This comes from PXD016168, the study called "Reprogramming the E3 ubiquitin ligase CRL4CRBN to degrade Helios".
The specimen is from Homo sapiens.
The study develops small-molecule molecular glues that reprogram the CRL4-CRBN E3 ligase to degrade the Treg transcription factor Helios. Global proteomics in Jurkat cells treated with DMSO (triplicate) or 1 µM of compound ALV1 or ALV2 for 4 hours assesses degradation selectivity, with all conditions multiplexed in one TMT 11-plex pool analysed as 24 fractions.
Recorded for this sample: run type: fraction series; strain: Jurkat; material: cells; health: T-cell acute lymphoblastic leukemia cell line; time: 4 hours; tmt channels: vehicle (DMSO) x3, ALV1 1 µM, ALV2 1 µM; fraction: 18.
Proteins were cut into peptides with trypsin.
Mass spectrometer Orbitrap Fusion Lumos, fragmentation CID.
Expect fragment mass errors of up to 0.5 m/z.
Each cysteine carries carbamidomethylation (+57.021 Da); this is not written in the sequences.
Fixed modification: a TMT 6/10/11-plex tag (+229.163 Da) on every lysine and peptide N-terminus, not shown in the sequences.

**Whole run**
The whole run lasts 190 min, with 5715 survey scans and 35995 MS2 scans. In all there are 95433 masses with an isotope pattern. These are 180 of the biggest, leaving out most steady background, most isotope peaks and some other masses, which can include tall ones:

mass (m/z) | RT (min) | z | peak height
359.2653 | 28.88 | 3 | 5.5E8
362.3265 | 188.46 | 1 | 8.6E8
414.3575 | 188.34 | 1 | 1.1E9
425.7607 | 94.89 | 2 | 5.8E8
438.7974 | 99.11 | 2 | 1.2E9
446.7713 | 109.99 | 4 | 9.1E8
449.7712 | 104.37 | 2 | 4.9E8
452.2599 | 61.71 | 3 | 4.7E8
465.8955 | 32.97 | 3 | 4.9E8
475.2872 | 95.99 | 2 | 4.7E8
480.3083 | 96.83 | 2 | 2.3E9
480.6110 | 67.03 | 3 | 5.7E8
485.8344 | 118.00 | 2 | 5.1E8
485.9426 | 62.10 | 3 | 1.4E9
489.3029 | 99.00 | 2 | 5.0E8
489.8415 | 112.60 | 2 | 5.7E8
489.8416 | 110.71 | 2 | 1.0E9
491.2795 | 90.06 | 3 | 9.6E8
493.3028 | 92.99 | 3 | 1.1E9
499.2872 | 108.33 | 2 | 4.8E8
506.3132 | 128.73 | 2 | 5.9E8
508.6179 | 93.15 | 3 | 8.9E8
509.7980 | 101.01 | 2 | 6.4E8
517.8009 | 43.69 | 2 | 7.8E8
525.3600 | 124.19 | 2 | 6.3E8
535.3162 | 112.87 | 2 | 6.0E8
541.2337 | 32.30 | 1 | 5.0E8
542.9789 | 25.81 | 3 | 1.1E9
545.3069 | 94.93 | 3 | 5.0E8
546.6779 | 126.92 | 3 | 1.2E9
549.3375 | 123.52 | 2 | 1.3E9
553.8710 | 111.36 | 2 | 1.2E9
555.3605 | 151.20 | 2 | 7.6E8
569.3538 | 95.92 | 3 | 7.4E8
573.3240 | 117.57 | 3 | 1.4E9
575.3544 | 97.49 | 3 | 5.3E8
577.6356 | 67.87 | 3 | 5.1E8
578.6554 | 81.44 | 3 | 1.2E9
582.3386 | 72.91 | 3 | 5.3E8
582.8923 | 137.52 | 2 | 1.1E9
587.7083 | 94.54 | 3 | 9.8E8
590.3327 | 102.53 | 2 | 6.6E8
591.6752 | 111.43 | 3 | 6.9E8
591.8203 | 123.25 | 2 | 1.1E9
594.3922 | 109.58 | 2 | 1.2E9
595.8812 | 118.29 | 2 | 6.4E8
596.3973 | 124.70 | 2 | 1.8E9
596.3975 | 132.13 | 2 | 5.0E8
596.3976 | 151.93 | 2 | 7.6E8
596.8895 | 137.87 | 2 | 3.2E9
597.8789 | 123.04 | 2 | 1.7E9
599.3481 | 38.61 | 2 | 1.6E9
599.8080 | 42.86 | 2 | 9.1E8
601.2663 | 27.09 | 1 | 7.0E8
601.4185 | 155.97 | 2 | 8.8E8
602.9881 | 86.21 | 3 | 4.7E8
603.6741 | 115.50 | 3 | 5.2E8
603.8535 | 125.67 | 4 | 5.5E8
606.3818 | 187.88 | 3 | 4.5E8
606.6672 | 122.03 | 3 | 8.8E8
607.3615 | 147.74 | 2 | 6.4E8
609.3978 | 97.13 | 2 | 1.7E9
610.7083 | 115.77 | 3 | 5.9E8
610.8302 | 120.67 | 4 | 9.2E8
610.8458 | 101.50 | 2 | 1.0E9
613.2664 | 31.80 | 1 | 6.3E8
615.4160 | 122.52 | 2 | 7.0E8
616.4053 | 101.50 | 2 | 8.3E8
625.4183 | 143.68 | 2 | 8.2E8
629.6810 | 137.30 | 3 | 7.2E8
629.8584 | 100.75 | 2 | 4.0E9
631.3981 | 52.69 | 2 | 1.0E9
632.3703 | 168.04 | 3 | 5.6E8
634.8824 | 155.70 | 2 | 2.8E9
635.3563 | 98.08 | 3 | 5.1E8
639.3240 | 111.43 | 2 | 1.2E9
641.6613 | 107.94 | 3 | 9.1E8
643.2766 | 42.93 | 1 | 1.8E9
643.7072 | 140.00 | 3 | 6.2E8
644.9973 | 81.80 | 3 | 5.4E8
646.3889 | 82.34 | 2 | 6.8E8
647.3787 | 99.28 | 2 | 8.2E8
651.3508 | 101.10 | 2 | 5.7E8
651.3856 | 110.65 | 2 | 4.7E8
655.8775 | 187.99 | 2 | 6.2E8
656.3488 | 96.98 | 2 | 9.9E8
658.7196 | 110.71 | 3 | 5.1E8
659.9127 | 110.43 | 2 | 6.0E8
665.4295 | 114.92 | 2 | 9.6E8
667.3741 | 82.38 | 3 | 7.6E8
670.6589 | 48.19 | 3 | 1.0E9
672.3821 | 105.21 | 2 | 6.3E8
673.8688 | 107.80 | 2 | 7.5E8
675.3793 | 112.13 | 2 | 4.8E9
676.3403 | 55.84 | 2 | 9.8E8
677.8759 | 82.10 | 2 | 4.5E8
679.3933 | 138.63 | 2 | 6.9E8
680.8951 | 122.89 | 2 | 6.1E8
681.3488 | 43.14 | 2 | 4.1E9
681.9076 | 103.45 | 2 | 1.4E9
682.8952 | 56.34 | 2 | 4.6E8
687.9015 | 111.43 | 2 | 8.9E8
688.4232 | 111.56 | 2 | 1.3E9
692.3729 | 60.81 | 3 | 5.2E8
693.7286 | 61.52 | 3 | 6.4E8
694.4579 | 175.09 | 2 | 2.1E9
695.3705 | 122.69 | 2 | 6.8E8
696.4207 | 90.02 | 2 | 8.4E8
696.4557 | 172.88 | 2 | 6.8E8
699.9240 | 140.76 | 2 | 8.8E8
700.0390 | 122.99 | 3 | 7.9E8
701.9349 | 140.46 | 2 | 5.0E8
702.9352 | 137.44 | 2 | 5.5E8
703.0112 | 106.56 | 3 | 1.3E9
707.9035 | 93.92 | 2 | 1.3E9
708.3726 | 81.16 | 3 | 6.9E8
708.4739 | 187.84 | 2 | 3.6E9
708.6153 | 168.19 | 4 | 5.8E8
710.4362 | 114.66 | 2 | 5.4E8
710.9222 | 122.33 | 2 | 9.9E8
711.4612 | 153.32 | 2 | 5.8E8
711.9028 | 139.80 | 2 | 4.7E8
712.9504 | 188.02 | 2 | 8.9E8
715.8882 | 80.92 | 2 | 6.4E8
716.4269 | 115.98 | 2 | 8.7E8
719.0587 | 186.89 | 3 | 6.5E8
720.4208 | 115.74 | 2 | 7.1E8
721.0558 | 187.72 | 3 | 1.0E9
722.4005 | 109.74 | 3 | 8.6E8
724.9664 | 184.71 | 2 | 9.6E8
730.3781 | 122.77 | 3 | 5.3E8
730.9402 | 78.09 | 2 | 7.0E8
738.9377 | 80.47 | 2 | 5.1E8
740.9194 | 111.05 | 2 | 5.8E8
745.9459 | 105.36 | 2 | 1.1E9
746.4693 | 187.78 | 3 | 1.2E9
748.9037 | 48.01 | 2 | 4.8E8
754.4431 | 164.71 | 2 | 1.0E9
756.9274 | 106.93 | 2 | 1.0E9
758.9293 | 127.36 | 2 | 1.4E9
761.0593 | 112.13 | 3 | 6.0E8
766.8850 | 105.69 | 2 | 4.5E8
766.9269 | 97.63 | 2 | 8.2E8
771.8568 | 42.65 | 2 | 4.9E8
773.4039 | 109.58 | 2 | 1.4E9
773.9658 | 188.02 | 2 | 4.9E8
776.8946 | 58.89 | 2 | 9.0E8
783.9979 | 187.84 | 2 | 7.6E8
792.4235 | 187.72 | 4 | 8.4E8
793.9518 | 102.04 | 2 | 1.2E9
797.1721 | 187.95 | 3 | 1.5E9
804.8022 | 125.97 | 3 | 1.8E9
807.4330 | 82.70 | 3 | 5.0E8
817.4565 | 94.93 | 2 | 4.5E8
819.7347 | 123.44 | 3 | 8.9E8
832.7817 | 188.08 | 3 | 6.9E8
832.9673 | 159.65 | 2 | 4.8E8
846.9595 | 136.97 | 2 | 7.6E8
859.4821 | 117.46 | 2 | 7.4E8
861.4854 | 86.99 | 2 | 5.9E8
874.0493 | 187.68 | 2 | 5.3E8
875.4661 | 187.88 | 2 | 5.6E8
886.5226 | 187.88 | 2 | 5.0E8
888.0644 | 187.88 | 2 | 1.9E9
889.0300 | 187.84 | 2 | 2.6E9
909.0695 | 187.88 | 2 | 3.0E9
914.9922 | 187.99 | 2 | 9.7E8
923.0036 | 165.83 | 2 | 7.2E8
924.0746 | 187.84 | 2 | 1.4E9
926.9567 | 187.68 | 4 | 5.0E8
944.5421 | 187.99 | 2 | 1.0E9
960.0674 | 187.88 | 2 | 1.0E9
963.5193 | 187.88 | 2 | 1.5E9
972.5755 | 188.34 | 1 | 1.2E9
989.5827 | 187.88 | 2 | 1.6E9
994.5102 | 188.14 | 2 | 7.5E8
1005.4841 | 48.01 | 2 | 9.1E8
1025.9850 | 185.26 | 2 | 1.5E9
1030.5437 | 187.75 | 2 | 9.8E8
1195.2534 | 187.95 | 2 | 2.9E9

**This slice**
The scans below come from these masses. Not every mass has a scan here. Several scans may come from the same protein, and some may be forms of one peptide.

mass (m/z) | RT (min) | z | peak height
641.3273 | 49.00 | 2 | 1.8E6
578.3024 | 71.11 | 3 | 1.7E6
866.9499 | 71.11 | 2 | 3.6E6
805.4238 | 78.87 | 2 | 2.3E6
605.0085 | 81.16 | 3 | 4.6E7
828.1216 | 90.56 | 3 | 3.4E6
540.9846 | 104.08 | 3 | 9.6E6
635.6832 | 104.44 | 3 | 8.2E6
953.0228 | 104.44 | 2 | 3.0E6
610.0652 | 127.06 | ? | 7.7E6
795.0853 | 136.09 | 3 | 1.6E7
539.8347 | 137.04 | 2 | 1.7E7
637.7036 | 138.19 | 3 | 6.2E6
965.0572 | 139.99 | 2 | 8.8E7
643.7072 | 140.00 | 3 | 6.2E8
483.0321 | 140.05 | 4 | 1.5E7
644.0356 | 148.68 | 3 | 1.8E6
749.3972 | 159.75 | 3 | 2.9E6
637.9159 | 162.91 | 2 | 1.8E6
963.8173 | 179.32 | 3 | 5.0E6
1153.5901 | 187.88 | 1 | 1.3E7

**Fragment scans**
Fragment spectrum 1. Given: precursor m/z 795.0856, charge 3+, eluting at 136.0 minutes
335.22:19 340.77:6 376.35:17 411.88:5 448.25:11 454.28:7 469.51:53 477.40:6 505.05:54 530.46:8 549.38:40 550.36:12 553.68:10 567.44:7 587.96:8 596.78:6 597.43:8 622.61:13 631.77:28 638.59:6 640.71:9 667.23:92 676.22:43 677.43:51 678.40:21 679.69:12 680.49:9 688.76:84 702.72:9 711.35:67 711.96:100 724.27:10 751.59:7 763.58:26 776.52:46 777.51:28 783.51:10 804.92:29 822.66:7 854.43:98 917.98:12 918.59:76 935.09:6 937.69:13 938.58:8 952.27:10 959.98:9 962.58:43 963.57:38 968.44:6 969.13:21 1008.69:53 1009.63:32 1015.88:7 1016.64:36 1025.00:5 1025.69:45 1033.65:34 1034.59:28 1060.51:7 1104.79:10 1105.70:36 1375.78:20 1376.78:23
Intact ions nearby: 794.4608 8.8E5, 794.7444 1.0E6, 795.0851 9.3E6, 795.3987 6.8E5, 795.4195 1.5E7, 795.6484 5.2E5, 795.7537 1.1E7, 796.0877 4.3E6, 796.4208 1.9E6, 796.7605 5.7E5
Matched peaks:
- 335.22: y2 +CR
- 448.25: y3 +L
- 549.38: y4 +T
- 677.43: y5 +Q
- 776.52: y6 +V
- 962.58: y7 +W
- 1033.65: y8 +A
- 1104.79: y9 +A
- 1375.78: y12 +PSS
- 688.76: y12++
- 724.27: y13++ +A
- 454.28: b2 +SH
- 567.44: b3 +L
- 340.77: b4++ +L
- 751.59: b5 +A
- 376.35: b5++
- 822.66: b6 +A
- 411.88: b6++
- 937.69: b7 +D
- 469.51: b7++
- 1008.69: b8 +A
- 505.05: b8++
- 1105.70: b9 +P
- 553.68: b9++
- 640.71: b11++ +SS
- 676.22: b12++ +A
- 711.35: b13++ +A
- 804.92: b14++ +W
- 854.43: b15++ +V
- 917.98: b16++ +Q
- 702.72: b13-H2O++
- 550.36: y4 M+1
- 678.40: y5 M+1
- 777.51: y6 M+1
- 938.58: b7 M+1
- 1009.63: b8 M+1
- 1034.59: y8 M+1
Ranking:
1. SHLLAADAPSSAAWVQTLCR (0.99)
Source protein: Docking protein 1 (DOK1, Q99704)

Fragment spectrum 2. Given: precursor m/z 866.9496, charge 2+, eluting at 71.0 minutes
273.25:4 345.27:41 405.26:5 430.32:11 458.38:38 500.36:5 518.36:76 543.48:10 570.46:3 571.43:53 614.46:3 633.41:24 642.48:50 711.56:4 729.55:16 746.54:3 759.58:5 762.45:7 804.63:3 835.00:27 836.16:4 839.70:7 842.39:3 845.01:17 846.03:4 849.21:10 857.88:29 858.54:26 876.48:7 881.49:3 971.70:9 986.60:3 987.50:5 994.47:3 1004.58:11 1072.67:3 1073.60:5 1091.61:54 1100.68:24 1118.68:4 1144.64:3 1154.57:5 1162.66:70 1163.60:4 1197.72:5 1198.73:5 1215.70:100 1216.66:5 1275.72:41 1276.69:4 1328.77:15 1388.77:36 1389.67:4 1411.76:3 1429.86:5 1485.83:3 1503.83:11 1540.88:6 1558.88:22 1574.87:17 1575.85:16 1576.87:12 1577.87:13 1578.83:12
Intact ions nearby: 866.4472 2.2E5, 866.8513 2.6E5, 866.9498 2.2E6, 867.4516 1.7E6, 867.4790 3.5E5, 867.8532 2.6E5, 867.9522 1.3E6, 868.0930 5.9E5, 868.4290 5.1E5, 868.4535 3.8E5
Matched peaks:
- 405.26: y3 +TER
- 518.36: y4 +L
- 633.41: y5 +D
- 762.45: y6 +E
- 876.48: y7 +N
- 1004.58: y8 +Q
- 1091.61: y9 +S
- 1162.66: y10 +A
- 1275.72: y11 +L
- 1388.77: y12 +L
- 345.27: b1 +D
- 458.38: b2 +L
- 571.43: b3 +L
- 642.48: b4 +A
- 729.55: b5 +S
- 971.70: b7 +QN
- 1100.68: b8 +E
- 1215.70: b9 +D
- 1328.77: b10 +L
- 1429.86: b11 +T
- 1558.88: b12 +E
- 500.36: y4-H2O
- 986.60: y8-H2O
- 987.50: y8-NH3
- 1073.60: y9-H2O
- 1144.64: y10-H2O
- 711.56: b5-H2O
- 839.70: b6-H2O
- 1197.72: b9-H2O
- 1411.76: b11-H2O
- 1540.88: b12-H2O
- 430.32: a2
- 543.48: a3
- 614.46: a4
- 1072.67: a8
- 857.88: prec-H2O++
- 1163.60: y10 M+1
- 1216.66: b9 M+1
- 1276.69: y11 M+1
- 1389.67: y12 M+1
Ranking:
1. DLLASQNEDLTER (0.99)
Source protein: Protein SLX4IP (SLX4IP, Q5VYV7)

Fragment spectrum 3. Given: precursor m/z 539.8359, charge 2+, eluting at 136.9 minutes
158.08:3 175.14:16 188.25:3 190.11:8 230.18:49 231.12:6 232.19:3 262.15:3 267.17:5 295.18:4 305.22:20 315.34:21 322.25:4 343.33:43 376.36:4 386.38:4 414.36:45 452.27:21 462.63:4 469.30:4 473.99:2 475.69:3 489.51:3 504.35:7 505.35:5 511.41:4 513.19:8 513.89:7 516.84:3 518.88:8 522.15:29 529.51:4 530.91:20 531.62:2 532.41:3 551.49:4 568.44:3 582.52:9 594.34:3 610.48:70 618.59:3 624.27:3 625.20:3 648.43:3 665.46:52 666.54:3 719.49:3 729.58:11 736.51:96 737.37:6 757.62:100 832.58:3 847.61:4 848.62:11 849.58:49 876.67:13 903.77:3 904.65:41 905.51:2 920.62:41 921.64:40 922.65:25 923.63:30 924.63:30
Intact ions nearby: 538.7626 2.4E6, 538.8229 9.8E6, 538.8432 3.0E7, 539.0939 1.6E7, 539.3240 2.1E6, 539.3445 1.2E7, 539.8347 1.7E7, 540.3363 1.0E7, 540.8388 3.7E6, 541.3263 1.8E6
Matched peaks:
- 175.14: y1 +R
- 322.25: y2 +F
- 469.30: y3 +F
- 568.44: y4 +V
- 665.46: y5 +P
- 736.51: y6 +A
- 343.33: b1 +I
- 414.36: b2 +A
- 511.41: b3 +P
- 610.48: b4 +V
- 757.62: b5 +F
- 904.65: b6 +F
- 158.08: y1-NH3
- 305.22: y2-NH3
- 452.27: y3-NH3
- 648.43: y5-NH3
- 719.49: y6-NH3
- 315.34: a1
- 386.38: a2
- 582.52: a4
- 729.58: a5
- 876.67: a6
- 530.91: prec-H2O++
- 666.54: y5 M+1
- 737.37: y6 M+1
- 905.51: b6 M+1
Ranking:
1. IAPVFFR (0.99)
Source protein: 3-hydroxyisobutyryl-CoA hydrolase, mitochondrial (HIBCH, Q6NVY1)

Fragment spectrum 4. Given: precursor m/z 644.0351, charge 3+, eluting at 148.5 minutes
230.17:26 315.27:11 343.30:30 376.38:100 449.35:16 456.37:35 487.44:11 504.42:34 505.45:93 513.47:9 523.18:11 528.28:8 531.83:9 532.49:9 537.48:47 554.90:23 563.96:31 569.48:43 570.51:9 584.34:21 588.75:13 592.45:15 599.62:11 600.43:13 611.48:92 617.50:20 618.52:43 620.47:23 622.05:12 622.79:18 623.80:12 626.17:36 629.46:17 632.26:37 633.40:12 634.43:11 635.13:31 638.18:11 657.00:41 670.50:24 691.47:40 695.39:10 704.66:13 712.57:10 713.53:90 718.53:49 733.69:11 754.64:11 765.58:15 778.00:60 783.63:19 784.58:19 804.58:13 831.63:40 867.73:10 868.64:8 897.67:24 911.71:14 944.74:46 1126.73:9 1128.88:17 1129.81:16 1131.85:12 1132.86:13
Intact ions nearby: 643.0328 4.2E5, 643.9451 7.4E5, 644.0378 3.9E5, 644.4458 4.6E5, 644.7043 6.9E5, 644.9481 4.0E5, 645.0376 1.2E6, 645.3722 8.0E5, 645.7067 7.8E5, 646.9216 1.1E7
Matched peaks:
- 376.38: y1 +K
- 505.45: y2 +Q(deam)
- 618.52: y3 +L
- 804.58: y5 +GE
- 897.67: b7
- 449.35: b7++
- 1126.73: b9 +ND
- 563.96: b9++
- 592.45: b10++ +G
- 657.00: b11++ +E
- 778.00: b13++ +LQ(deam)
- 487.44: y2-H2O
- 554.90: b9-H2O++
- 704.66: b12-H2O++
- 600.43: y9-H2O++ or y3-H2O
- 713.53: b5 or b12++
- 638.18: prec-H2O+++
Ranking:
1. VAAIEALNDGELQ(deam)K (0.98)
Source protein: Putative protein FAM10A4 (ST13P4, Q8IZP2) (or a close relative)

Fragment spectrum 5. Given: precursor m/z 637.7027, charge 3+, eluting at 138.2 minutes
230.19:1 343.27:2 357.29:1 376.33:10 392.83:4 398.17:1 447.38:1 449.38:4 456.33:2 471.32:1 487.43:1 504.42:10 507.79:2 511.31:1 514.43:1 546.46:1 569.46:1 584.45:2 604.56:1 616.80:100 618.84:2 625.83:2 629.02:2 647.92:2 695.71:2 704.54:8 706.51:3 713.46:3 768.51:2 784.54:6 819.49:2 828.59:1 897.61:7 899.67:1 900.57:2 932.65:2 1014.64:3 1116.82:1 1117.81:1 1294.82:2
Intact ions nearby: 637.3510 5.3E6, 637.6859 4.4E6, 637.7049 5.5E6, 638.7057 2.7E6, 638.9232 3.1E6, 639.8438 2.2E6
Against scan 4, this peptide measures about 19.00 Da lighter. Shared peaks include scan 4's b7, b7++ and y1. Shifted by that mass, divided by the ion's charge: scan 4's b11++ to 647.92.
Matched peaks:
- 376.33: y1 +K
- 504.42: y2 +Q
- 1014.64: y7
- 471.32: b3 +VAA
- 584.45: b4 +I
- 713.46: b5 +E
- 784.54: b6 +A
- 392.83: b6++
- 897.61: b7 +L
- 449.38: b7++
- 1294.82: b11
- 647.92: b11++
- 704.54: b12++ +L
Ranking:
1. VAAIEALND(-h2o)GELQK (0.80)
2. VAAIEALNDGE(-h2o)LQK (0.10)
Same sequence; the site is what is uncertain.
Source protein: Putative protein FAM10A4 (ST13P4, Q8IZP2) (or a close relative)

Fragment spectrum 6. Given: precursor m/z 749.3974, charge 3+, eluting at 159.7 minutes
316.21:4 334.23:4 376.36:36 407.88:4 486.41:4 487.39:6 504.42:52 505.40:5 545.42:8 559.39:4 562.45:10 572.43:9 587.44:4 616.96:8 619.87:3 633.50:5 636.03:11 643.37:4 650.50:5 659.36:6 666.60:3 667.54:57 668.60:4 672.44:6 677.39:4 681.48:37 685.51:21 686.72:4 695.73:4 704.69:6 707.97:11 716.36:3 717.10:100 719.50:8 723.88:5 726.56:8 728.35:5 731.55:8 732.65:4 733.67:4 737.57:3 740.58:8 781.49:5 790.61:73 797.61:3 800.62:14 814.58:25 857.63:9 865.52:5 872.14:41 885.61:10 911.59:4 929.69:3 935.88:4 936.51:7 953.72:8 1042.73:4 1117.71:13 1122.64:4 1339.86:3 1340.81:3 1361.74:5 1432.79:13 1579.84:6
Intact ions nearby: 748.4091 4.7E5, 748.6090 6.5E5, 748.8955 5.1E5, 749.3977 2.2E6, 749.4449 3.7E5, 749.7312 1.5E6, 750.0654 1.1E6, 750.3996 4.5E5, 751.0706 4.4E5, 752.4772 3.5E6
Matched peaks:
- 376.36: y1 +K
- 504.42: y2 +Q
- 667.54: y3 +Y
- 814.58: y4 +F
- 407.88: y4++
- 885.61: y5 +A
- 723.88: y10++
- 572.43: b3 +TLQ
- 685.51: b4 +I
- 800.62: b5 +D
- 857.63: b6 +G
- 1117.71: b8 +PY
- 559.39: b8++
- 616.96: b9++ +D
- 1361.74: b10 +E
- 681.48: b10++
- 1432.79: b11 +A
- 717.10: b11++
- 1579.84: b12 +F
- 790.61: b12++
- 872.14: b13++ +Y
- 486.41: y2-H2O
- 487.39: y2-NH3
- 650.50: y3-NH3
- 797.61: y4-NH3
- 672.44: b10-H2O++
- 707.97: b11-H2O++
- 505.40: y2 M+1
Ranking:
1. TLQIDGPYDEAFYQK (0.99)
Source protein: Inositol-pentakisphosphate 2-kinase (IPPK, Q9H8X2)

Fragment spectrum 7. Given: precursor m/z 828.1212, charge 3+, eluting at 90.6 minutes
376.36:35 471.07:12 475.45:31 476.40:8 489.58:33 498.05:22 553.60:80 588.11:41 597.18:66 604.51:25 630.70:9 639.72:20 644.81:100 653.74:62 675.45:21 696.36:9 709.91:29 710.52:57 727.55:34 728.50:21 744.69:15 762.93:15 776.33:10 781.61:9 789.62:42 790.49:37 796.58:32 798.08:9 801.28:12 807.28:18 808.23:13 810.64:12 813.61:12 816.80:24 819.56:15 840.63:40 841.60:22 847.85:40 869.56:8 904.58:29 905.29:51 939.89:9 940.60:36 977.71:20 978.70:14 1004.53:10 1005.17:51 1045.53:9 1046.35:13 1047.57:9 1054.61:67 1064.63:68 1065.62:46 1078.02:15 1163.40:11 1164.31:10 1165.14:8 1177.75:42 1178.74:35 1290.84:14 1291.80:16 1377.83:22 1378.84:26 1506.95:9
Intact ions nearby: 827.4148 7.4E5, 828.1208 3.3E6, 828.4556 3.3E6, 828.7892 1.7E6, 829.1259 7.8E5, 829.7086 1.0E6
Matched peaks:
- 376.36: y1 +K
- 475.45: y2 +V
- 604.51: y3 +E
- 675.45: y4 +A
- 789.62: y5 +N
- 904.58: y6 +D
- 1064.63: y7 +C
- 1177.75: y8 +L
- 1290.84: y9 +L
- 1377.83: y10 +S
- 1078.02: y18++
- 727.55: b6
- 840.63: b7 +I
- 977.71: b8 +H
- 489.58: b8++
- 553.60: b9++ +Q
- 597.18: b10++ +S
- 653.74: b11++ +L
- 709.91: b12++ +L
- 847.85: b14++ +CD
- 1004.53: b17++ +NAE
- 744.69: y11-H2O++
- 869.56: y13-H2O++
- 588.11: b10-H2O++
- 476.40: y2 M+1
- 728.50: b6 M+1
- 841.60: b7 M+1
- 978.70: b8 M+1
- 1065.62: y7 M+1
- 1178.74: y8 M+1
Ranking:
1. VAAGAQIHQSLLCDNAEVK (0.99)
Source protein: Translation initiation factor eIF2B subunit epsilon (EIF2B5, Q13144)

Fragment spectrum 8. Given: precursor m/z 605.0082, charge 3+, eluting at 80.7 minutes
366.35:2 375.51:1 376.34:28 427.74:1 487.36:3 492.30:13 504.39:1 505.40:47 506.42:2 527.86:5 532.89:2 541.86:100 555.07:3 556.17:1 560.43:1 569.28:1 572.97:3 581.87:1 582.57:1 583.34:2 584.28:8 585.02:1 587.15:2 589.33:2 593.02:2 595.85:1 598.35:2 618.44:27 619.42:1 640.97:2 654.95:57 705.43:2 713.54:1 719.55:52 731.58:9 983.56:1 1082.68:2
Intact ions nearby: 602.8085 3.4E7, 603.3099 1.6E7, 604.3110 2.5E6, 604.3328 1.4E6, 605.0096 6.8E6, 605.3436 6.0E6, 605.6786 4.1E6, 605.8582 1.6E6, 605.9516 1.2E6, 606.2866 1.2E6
Matched peaks:
- 376.34: y1 +K
- 505.40: y2 +E
- 618.44: y3 +L
- 731.58: y4 +L
- 983.56: b7
- 492.30: b7++
- 1082.68: b8 +V
- 541.86: b8++
- 598.35: b9++ +L
- 654.95: b10++ +L
- 719.55: b11++ +E
- 487.36: y2-H2O
- 506.42: y2 M+1
- 619.42: y3 M+1
Ranking:
1. HTDAAEEVLLEK (0.95)
Source protein: 3-hydroxyisobutyryl-CoA hydrolase, mitochondrial (HIBCH, Q6NVY1)

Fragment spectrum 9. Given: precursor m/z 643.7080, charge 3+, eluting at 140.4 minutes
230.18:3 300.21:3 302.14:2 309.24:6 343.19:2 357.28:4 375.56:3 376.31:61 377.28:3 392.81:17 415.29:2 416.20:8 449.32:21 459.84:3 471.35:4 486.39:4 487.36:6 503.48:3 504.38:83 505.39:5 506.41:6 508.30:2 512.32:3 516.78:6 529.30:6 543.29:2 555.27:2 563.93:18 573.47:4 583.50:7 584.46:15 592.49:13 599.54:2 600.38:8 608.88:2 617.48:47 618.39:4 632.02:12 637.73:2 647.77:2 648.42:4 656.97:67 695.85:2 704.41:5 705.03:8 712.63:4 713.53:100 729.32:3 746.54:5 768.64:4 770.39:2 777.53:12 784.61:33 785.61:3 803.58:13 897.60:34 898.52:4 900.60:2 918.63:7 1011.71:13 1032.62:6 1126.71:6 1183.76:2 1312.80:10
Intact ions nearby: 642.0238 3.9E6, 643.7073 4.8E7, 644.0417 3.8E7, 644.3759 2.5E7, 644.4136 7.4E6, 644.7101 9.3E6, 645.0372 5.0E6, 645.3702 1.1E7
Compared with scan 4, this peptide measures about 0.98 Da lighter. Shared peaks include that scan's b7, b7++, b9, b9++, b10++, b11++, b13++ and y1.
Matched peaks:
- 376.31: y1 +K
- 504.38: y2 +Q
- 617.48: y3 +L
- 309.24: y3++
- 746.54: y4 +E
- 803.58: y5 +G
- 918.63: y6 +D
- 459.84: y6++
- 1032.62: y7 +N
- 516.78: y7++
- 573.47: y8++ +L
- 608.88: y9++ +A
- 471.35: b3 +VAA
- 584.46: b4 +I
- 784.61: b6 +EA
- 392.81: b6++
- 897.60: b7 +L
- 449.32: b7++
- 1011.71: b8 +N
- 506.41: b8++
- 1126.71: b9 +D
- 563.93: b9++
- 1183.76: b10 +G
- 592.49: b10++
- 1312.80: b11 +E
- 656.97: b11++
- 777.53: b13++ +LQ
- 486.39: y2-H2O
- 487.36: y2-NH3
- 599.54: y3-H2O
- 900.60: y6-H2O
- 583.50: b10-H2O++
- 768.64: b13-H2O++
- 713.53: b5 or b12++
- 377.28: y1 M+1
- 505.39: y2 M+1
- 618.39: y3 M+1
- 898.52: b7 M+1
Ranking:
1. VAAIEALNDGELQK (0.99)
Source protein: Putative protein FAM10A4 (ST13P4, Q8IZP2) (or a close relative)

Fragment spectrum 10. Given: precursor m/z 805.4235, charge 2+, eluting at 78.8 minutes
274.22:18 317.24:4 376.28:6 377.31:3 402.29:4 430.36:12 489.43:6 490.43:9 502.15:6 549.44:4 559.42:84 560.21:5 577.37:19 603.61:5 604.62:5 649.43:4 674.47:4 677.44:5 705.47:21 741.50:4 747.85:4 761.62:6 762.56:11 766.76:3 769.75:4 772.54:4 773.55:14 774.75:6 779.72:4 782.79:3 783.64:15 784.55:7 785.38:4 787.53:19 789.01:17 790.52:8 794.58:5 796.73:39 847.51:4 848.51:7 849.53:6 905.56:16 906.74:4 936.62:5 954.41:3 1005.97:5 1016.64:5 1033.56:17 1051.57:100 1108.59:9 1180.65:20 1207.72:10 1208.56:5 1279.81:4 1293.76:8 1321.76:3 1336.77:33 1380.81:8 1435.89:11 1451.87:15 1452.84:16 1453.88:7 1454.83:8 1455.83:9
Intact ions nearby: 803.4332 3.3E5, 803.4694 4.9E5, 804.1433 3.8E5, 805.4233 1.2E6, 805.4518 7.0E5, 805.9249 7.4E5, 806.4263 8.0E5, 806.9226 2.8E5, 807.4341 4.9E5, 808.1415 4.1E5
Matched peaks:
- 274.22: y2 +VR
- 559.42: y5 +GVE
- 674.47: y6 +D
- 848.51: y8 +SS
- 905.56: y9 +G
- 1033.56: y10 +Q
- 1180.65: y11 +F
- 1293.76: y12 +L
- 317.24: b1 +S
- 430.36: b2 +L
- 577.37: b3 +F
- 705.47: b4 +Q
- 762.56: b5 +G
- 849.53: b6 +S
- 936.62: b7 +S
- 1051.57: b8 +D
- 1108.59: b9 +G
- 1207.72: b10 +V
- 1336.77: b11 +E
- 1435.89: b12 +V
- 1016.64: y10-NH3
- 402.29: a2
- 549.44: a3
- 677.44: a4
- 796.73: prec-H2O++
- 906.74: y9 M+1
- 1208.56: b10 M+1
Ranking:
1. SLFQGSSDGVEVR (0.99)
Source protein: Translation initiation factor eIF2B subunit epsilon (EIF2B5, Q13144)

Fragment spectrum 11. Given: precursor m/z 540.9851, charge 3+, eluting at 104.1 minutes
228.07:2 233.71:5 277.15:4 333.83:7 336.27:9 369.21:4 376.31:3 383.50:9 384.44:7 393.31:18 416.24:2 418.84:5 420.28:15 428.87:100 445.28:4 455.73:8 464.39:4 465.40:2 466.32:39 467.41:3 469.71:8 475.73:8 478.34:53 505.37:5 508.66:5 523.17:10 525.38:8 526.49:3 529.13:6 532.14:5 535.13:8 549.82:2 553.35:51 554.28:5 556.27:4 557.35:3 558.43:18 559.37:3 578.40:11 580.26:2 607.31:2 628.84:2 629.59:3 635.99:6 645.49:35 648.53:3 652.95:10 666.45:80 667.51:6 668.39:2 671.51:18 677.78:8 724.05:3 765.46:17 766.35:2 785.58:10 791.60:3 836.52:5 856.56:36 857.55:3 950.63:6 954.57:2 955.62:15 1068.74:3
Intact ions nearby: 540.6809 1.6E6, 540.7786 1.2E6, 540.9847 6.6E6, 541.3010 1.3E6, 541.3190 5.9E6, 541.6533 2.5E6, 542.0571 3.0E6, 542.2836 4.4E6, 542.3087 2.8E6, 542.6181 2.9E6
Matched peaks:
- 369.21: y3 +GHR
- 466.32: y4 +P
- 233.71: y4++
- 553.35: y5 +S
- 666.45: y6 +L
- 333.83: y6++
- 765.46: y7 +V
- 383.50: y7++
- 836.52: y8 +A
- 418.84: y8++
- 950.63: y9 +N
- 475.73: y9++
- 652.95: y12++ +QLL
- 445.28: b2 +SQ
- 558.43: b3 +L
- 671.51: b4 +L
- 336.27: b4++
- 785.58: b5 +N
- 856.56: b6 +A
- 428.87: b6++
- 955.62: b7 +V
- 478.34: b7++
- 1068.74: b8 +L
- 578.40: b9++ +S
- 724.05: b12++ +PGH
- 393.31: y11+++ or b5++
- 467.41: y4 M+1
- 554.28: y5 M+1
- 559.37: b3 M+1
- 667.51: y6 M+1
- 766.35: y7 M+1
- 857.55: b6 M+1
Ranking:
1. SQLLNAVLSPGHR (0.99)
Source protein: Up-regulator of cell proliferation (URGCP, Q8TCY9)

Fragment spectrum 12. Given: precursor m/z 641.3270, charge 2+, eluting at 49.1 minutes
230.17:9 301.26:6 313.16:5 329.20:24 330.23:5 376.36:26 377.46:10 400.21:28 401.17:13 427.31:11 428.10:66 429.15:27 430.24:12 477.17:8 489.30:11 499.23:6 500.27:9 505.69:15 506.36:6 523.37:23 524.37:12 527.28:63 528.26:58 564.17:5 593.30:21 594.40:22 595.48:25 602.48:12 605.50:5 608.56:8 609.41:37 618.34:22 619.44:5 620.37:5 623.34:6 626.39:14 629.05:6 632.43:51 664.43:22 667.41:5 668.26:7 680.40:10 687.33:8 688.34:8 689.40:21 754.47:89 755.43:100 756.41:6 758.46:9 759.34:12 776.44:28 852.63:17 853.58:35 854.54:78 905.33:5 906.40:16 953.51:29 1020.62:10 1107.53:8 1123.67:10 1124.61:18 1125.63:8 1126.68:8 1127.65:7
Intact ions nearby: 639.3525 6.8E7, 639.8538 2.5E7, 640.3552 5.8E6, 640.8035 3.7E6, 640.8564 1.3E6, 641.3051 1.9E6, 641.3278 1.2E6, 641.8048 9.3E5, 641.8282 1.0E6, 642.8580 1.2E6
Matched peaks:
- 506.36: y4
- 593.30: y5 +S
- 664.43: y6 +A
- 953.51: y8 +CE
- 477.17: y8++
- 329.20: b1 +V
- 489.30: b2 +C
- 618.34: b3 +E
- 689.40: b4 +A
- 776.44: b5 +S
- 1020.62: b7 +PF
- 1107.53: b8 +S
- 758.46: b5-H2O
- 301.26: a1
- 632.43: prec-H2O++
- 619.44: b3 M+1
Ranking:
1. VCEASPFSR (0.99)
Source protein: Inositol-pentakisphosphate 2-kinase (IPPK, Q9H8X2)

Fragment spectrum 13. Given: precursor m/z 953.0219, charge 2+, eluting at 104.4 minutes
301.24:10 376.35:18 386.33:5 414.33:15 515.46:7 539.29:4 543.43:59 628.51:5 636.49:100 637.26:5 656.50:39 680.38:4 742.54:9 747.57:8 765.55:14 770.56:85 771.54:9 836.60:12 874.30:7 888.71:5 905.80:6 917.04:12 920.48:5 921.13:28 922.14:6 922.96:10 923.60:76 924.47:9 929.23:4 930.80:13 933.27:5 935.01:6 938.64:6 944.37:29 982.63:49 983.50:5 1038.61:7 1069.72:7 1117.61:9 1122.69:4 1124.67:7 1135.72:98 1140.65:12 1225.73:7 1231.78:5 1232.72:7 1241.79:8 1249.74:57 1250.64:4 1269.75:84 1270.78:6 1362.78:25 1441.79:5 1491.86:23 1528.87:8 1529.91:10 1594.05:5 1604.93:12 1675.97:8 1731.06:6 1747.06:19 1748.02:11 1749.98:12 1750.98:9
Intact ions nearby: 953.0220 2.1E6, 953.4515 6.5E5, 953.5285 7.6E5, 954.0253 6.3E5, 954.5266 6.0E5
Matched peaks:
- 376.35: y1 +K
- 539.29: y2 +Y
- 636.49: y3 +P
- 765.55: y4 +Q(deam)
- 836.60: y5 +A
- 923.60: y6 +S
- 1038.61: y7 +D
- 1135.72: y8 +P
- 1249.74: y9 +N
- 1362.78: y10 +I
- 1491.86: y11 +E
- 1604.93: y12 +I
- 301.24: b1 +A
- 414.33: b2 +I
- 543.43: b3 +E
- 656.50: b4 +I
- 770.56: b5 +N
- 982.63: b7 +PD
- 1069.72: b8 +S
- 1140.65: b9 +A
- 1269.75: b10 +Q(deam)
- 1529.91: b12 +PY
- 747.57: y4-H2O
- 1117.61: y8-H2O
- 1231.78: y9-H2O
- 1232.72: y9-NH3
- 1122.69: b9-H2O
- 386.33: a2
- 515.46: a3
- 628.51: a4
- 742.54: a5
- 1241.79: a10
- 944.37: prec-H2O++
- 771.54: b5 M+1
- 924.47: y6 M+1
- 983.50: b7 M+1
- 1250.64: y9 M+1
- 1270.78: b10 M+1
Ranking:
1. AIEINPDSAQ(deam)PYK (0.99)
Source protein: Putative protein FAM10A4 (ST13P4, Q8IZP2) (or a close relative)

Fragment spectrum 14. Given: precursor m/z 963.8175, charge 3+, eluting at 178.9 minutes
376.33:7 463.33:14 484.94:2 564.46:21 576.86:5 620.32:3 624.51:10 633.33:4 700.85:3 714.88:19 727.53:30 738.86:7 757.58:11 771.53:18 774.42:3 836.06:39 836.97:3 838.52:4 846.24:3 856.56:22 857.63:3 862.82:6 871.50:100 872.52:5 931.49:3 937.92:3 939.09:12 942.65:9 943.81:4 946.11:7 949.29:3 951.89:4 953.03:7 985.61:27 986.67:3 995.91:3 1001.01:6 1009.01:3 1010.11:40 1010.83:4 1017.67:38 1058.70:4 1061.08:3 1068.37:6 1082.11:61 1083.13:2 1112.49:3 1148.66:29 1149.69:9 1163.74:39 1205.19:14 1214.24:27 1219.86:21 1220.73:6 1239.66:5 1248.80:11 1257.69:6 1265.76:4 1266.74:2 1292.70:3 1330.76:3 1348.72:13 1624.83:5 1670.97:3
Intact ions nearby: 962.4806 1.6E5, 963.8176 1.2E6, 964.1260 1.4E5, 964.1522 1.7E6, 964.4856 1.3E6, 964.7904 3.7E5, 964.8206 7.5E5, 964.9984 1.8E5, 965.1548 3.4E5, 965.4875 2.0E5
Matched peaks:
- 376.33: y1 +K
- 564.46: y3 +TS
- 727.53: y4 +Y
- 856.56: y5 +E
- 985.61: y6 +E
- 1148.66: y7 +Y
- 1348.72: y9 +EA
- 1624.83: y11 +YL
- 1010.11: y15++
- 620.32: b4
- 484.94: b7++ +HNP
- 576.86: b9++ +PS
- 1265.76: b10 +I
- 633.33: b10++
- 714.88: b11++ +Y
- 771.53: b12++ +L
- 1670.97: b13 +E
- 836.06: b13++
- 1017.67: b16++ +AYE
- 1082.11: b17++ +E
- 1163.74: b18++ +Y
- 1214.24: b19++ +T
- 1330.76: y9-H2O
- 624.51: b10-H2O++
- 1205.19: b19-H2O++
- 463.33: y2 or a3
- 757.58: b5 or y17+++
- 871.50: b6 or b14++
- 1219.86: y19-H2O++ or y8
- 857.63: y5 M+1
- 986.67: y6 M+1
- 1149.69: y7 M+1
- 1266.74: b10 M+1
Ranking:
1. FGGEHNPPSIYLEAYEEYTSK (0.99)
Source protein: Serine/threonine-protein kinase B-raf (BRAF, P15056)

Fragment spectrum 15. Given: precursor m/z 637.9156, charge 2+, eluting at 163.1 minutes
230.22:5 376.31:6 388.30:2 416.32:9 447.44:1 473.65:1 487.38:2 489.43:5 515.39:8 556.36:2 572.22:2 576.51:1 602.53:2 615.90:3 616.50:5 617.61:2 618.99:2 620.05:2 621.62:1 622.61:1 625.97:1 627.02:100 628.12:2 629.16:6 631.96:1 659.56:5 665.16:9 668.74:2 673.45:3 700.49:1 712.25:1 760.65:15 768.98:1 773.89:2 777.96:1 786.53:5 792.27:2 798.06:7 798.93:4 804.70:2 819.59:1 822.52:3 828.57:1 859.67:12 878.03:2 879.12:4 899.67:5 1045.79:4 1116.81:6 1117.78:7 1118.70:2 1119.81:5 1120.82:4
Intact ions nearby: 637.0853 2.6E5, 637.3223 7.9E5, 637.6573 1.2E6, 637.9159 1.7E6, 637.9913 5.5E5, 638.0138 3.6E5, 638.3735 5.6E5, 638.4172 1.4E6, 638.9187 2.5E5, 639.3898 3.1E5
Matched peaks:
- 376.31: y1 +K
- 489.43: y2 +L
- 602.53: y3 +L
- 659.56: y4 +G
- 760.65: y5 +T
- 859.67: y6 +V
- 416.32: b1 +W
- 515.39: b2 +V
- 616.50: b3 +T
- 673.45: b4 +G
- 786.53: b5 +L
- 899.67: b6 +L
- 388.30: a1
- 629.16: prec-H2O++
- 617.61: b3 M+1
Ranking:
1. WVTGLLK (0.99)
Source protein: Up-regulator of cell proliferation (URGCP, Q8TCY9)

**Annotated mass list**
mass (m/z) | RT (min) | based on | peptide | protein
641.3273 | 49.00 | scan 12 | VCEASPFSR | IPPK
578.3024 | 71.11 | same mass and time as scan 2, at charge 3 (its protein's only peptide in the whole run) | DLLASQNEDLTER | SLX4IP (rests on one peptide)
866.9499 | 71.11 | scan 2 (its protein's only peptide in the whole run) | DLLASQNEDLTER | SLX4IP (rests on one peptide)
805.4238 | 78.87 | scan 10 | SLFQGSSDGVEVR | EIF2B5
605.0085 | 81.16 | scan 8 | HTDAAEEVLLEK | HIBCH
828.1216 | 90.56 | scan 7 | VAAGAQIHQSLLCDNAEVK | EIF2B5
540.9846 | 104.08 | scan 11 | SQLLNAVLSPGHR | URGCP
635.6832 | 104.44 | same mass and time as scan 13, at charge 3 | AIEINPDSAQ(deam)PYK | ST13P4 (or a close relative)
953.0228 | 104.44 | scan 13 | AIEINPDSAQ(deam)PYK | ST13P4 (or a close relative)
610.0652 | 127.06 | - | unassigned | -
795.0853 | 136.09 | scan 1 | SHLLAADAPSSAAWVQTLCR | DOK1
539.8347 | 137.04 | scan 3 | IAPVFFR | HIBCH
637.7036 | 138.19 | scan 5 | VAAIEALND(-h2o)GELQK (site uncertain) | ST13P4 (or a close relative)
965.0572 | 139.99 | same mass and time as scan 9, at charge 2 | VAAIEALNDGELQK | ST13P4 (or a close relative)
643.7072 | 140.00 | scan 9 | VAAIEALNDGELQK | ST13P4 (or a close relative)
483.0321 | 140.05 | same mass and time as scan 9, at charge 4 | VAAIEALNDGELQK | ST13P4 (or a close relative)
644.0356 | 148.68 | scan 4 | VAAIEALNDGELQ(deam)K | ST13P4 (or a close relative)
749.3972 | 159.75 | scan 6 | TLQIDGPYDEAFYQK | IPPK
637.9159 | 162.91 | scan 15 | WVTGLLK | URGCP
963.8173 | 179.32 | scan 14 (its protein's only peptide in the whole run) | FGGEHNPPSIYLEAYEEYTSK | BRAF (rests on one peptide)
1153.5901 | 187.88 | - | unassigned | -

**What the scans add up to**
- Scans 3 and 8: 2 peptides of 3-hydroxyisobutyryl-CoA hydrolase, mitochondrial (HIBCH, Q6NVY1). These scans cover residues 31-42 and 113-119 of its 386 residues.
- Scans 4, 5, 9 and 13: 2 peptides of Putative protein FAM10A4 (ST13P4, Q8IZP2). These scans cover residues 115-128 and 170-182 of its 240 residues. Each could also come from a close relative.
- Scans 6 and 12: 2 peptides of Inositol-pentakisphosphate 2-kinase (IPPK, Q9H8X2). These scans cover residues 292-300 and 358-372 of its 491 residues.
- Scans 7 and 10: 2 peptides of Translation initiation factor eIF2B subunit epsilon (EIF2B5, Q13144). These scans cover residues 229-241 and 402-420 of its 721 residues.
- Scans 11 and 15: 2 peptides of Up-regulator of cell proliferation (URGCP, Q8TCY9). These scans cover residues 276-288 and 674-680 of its 931 residues.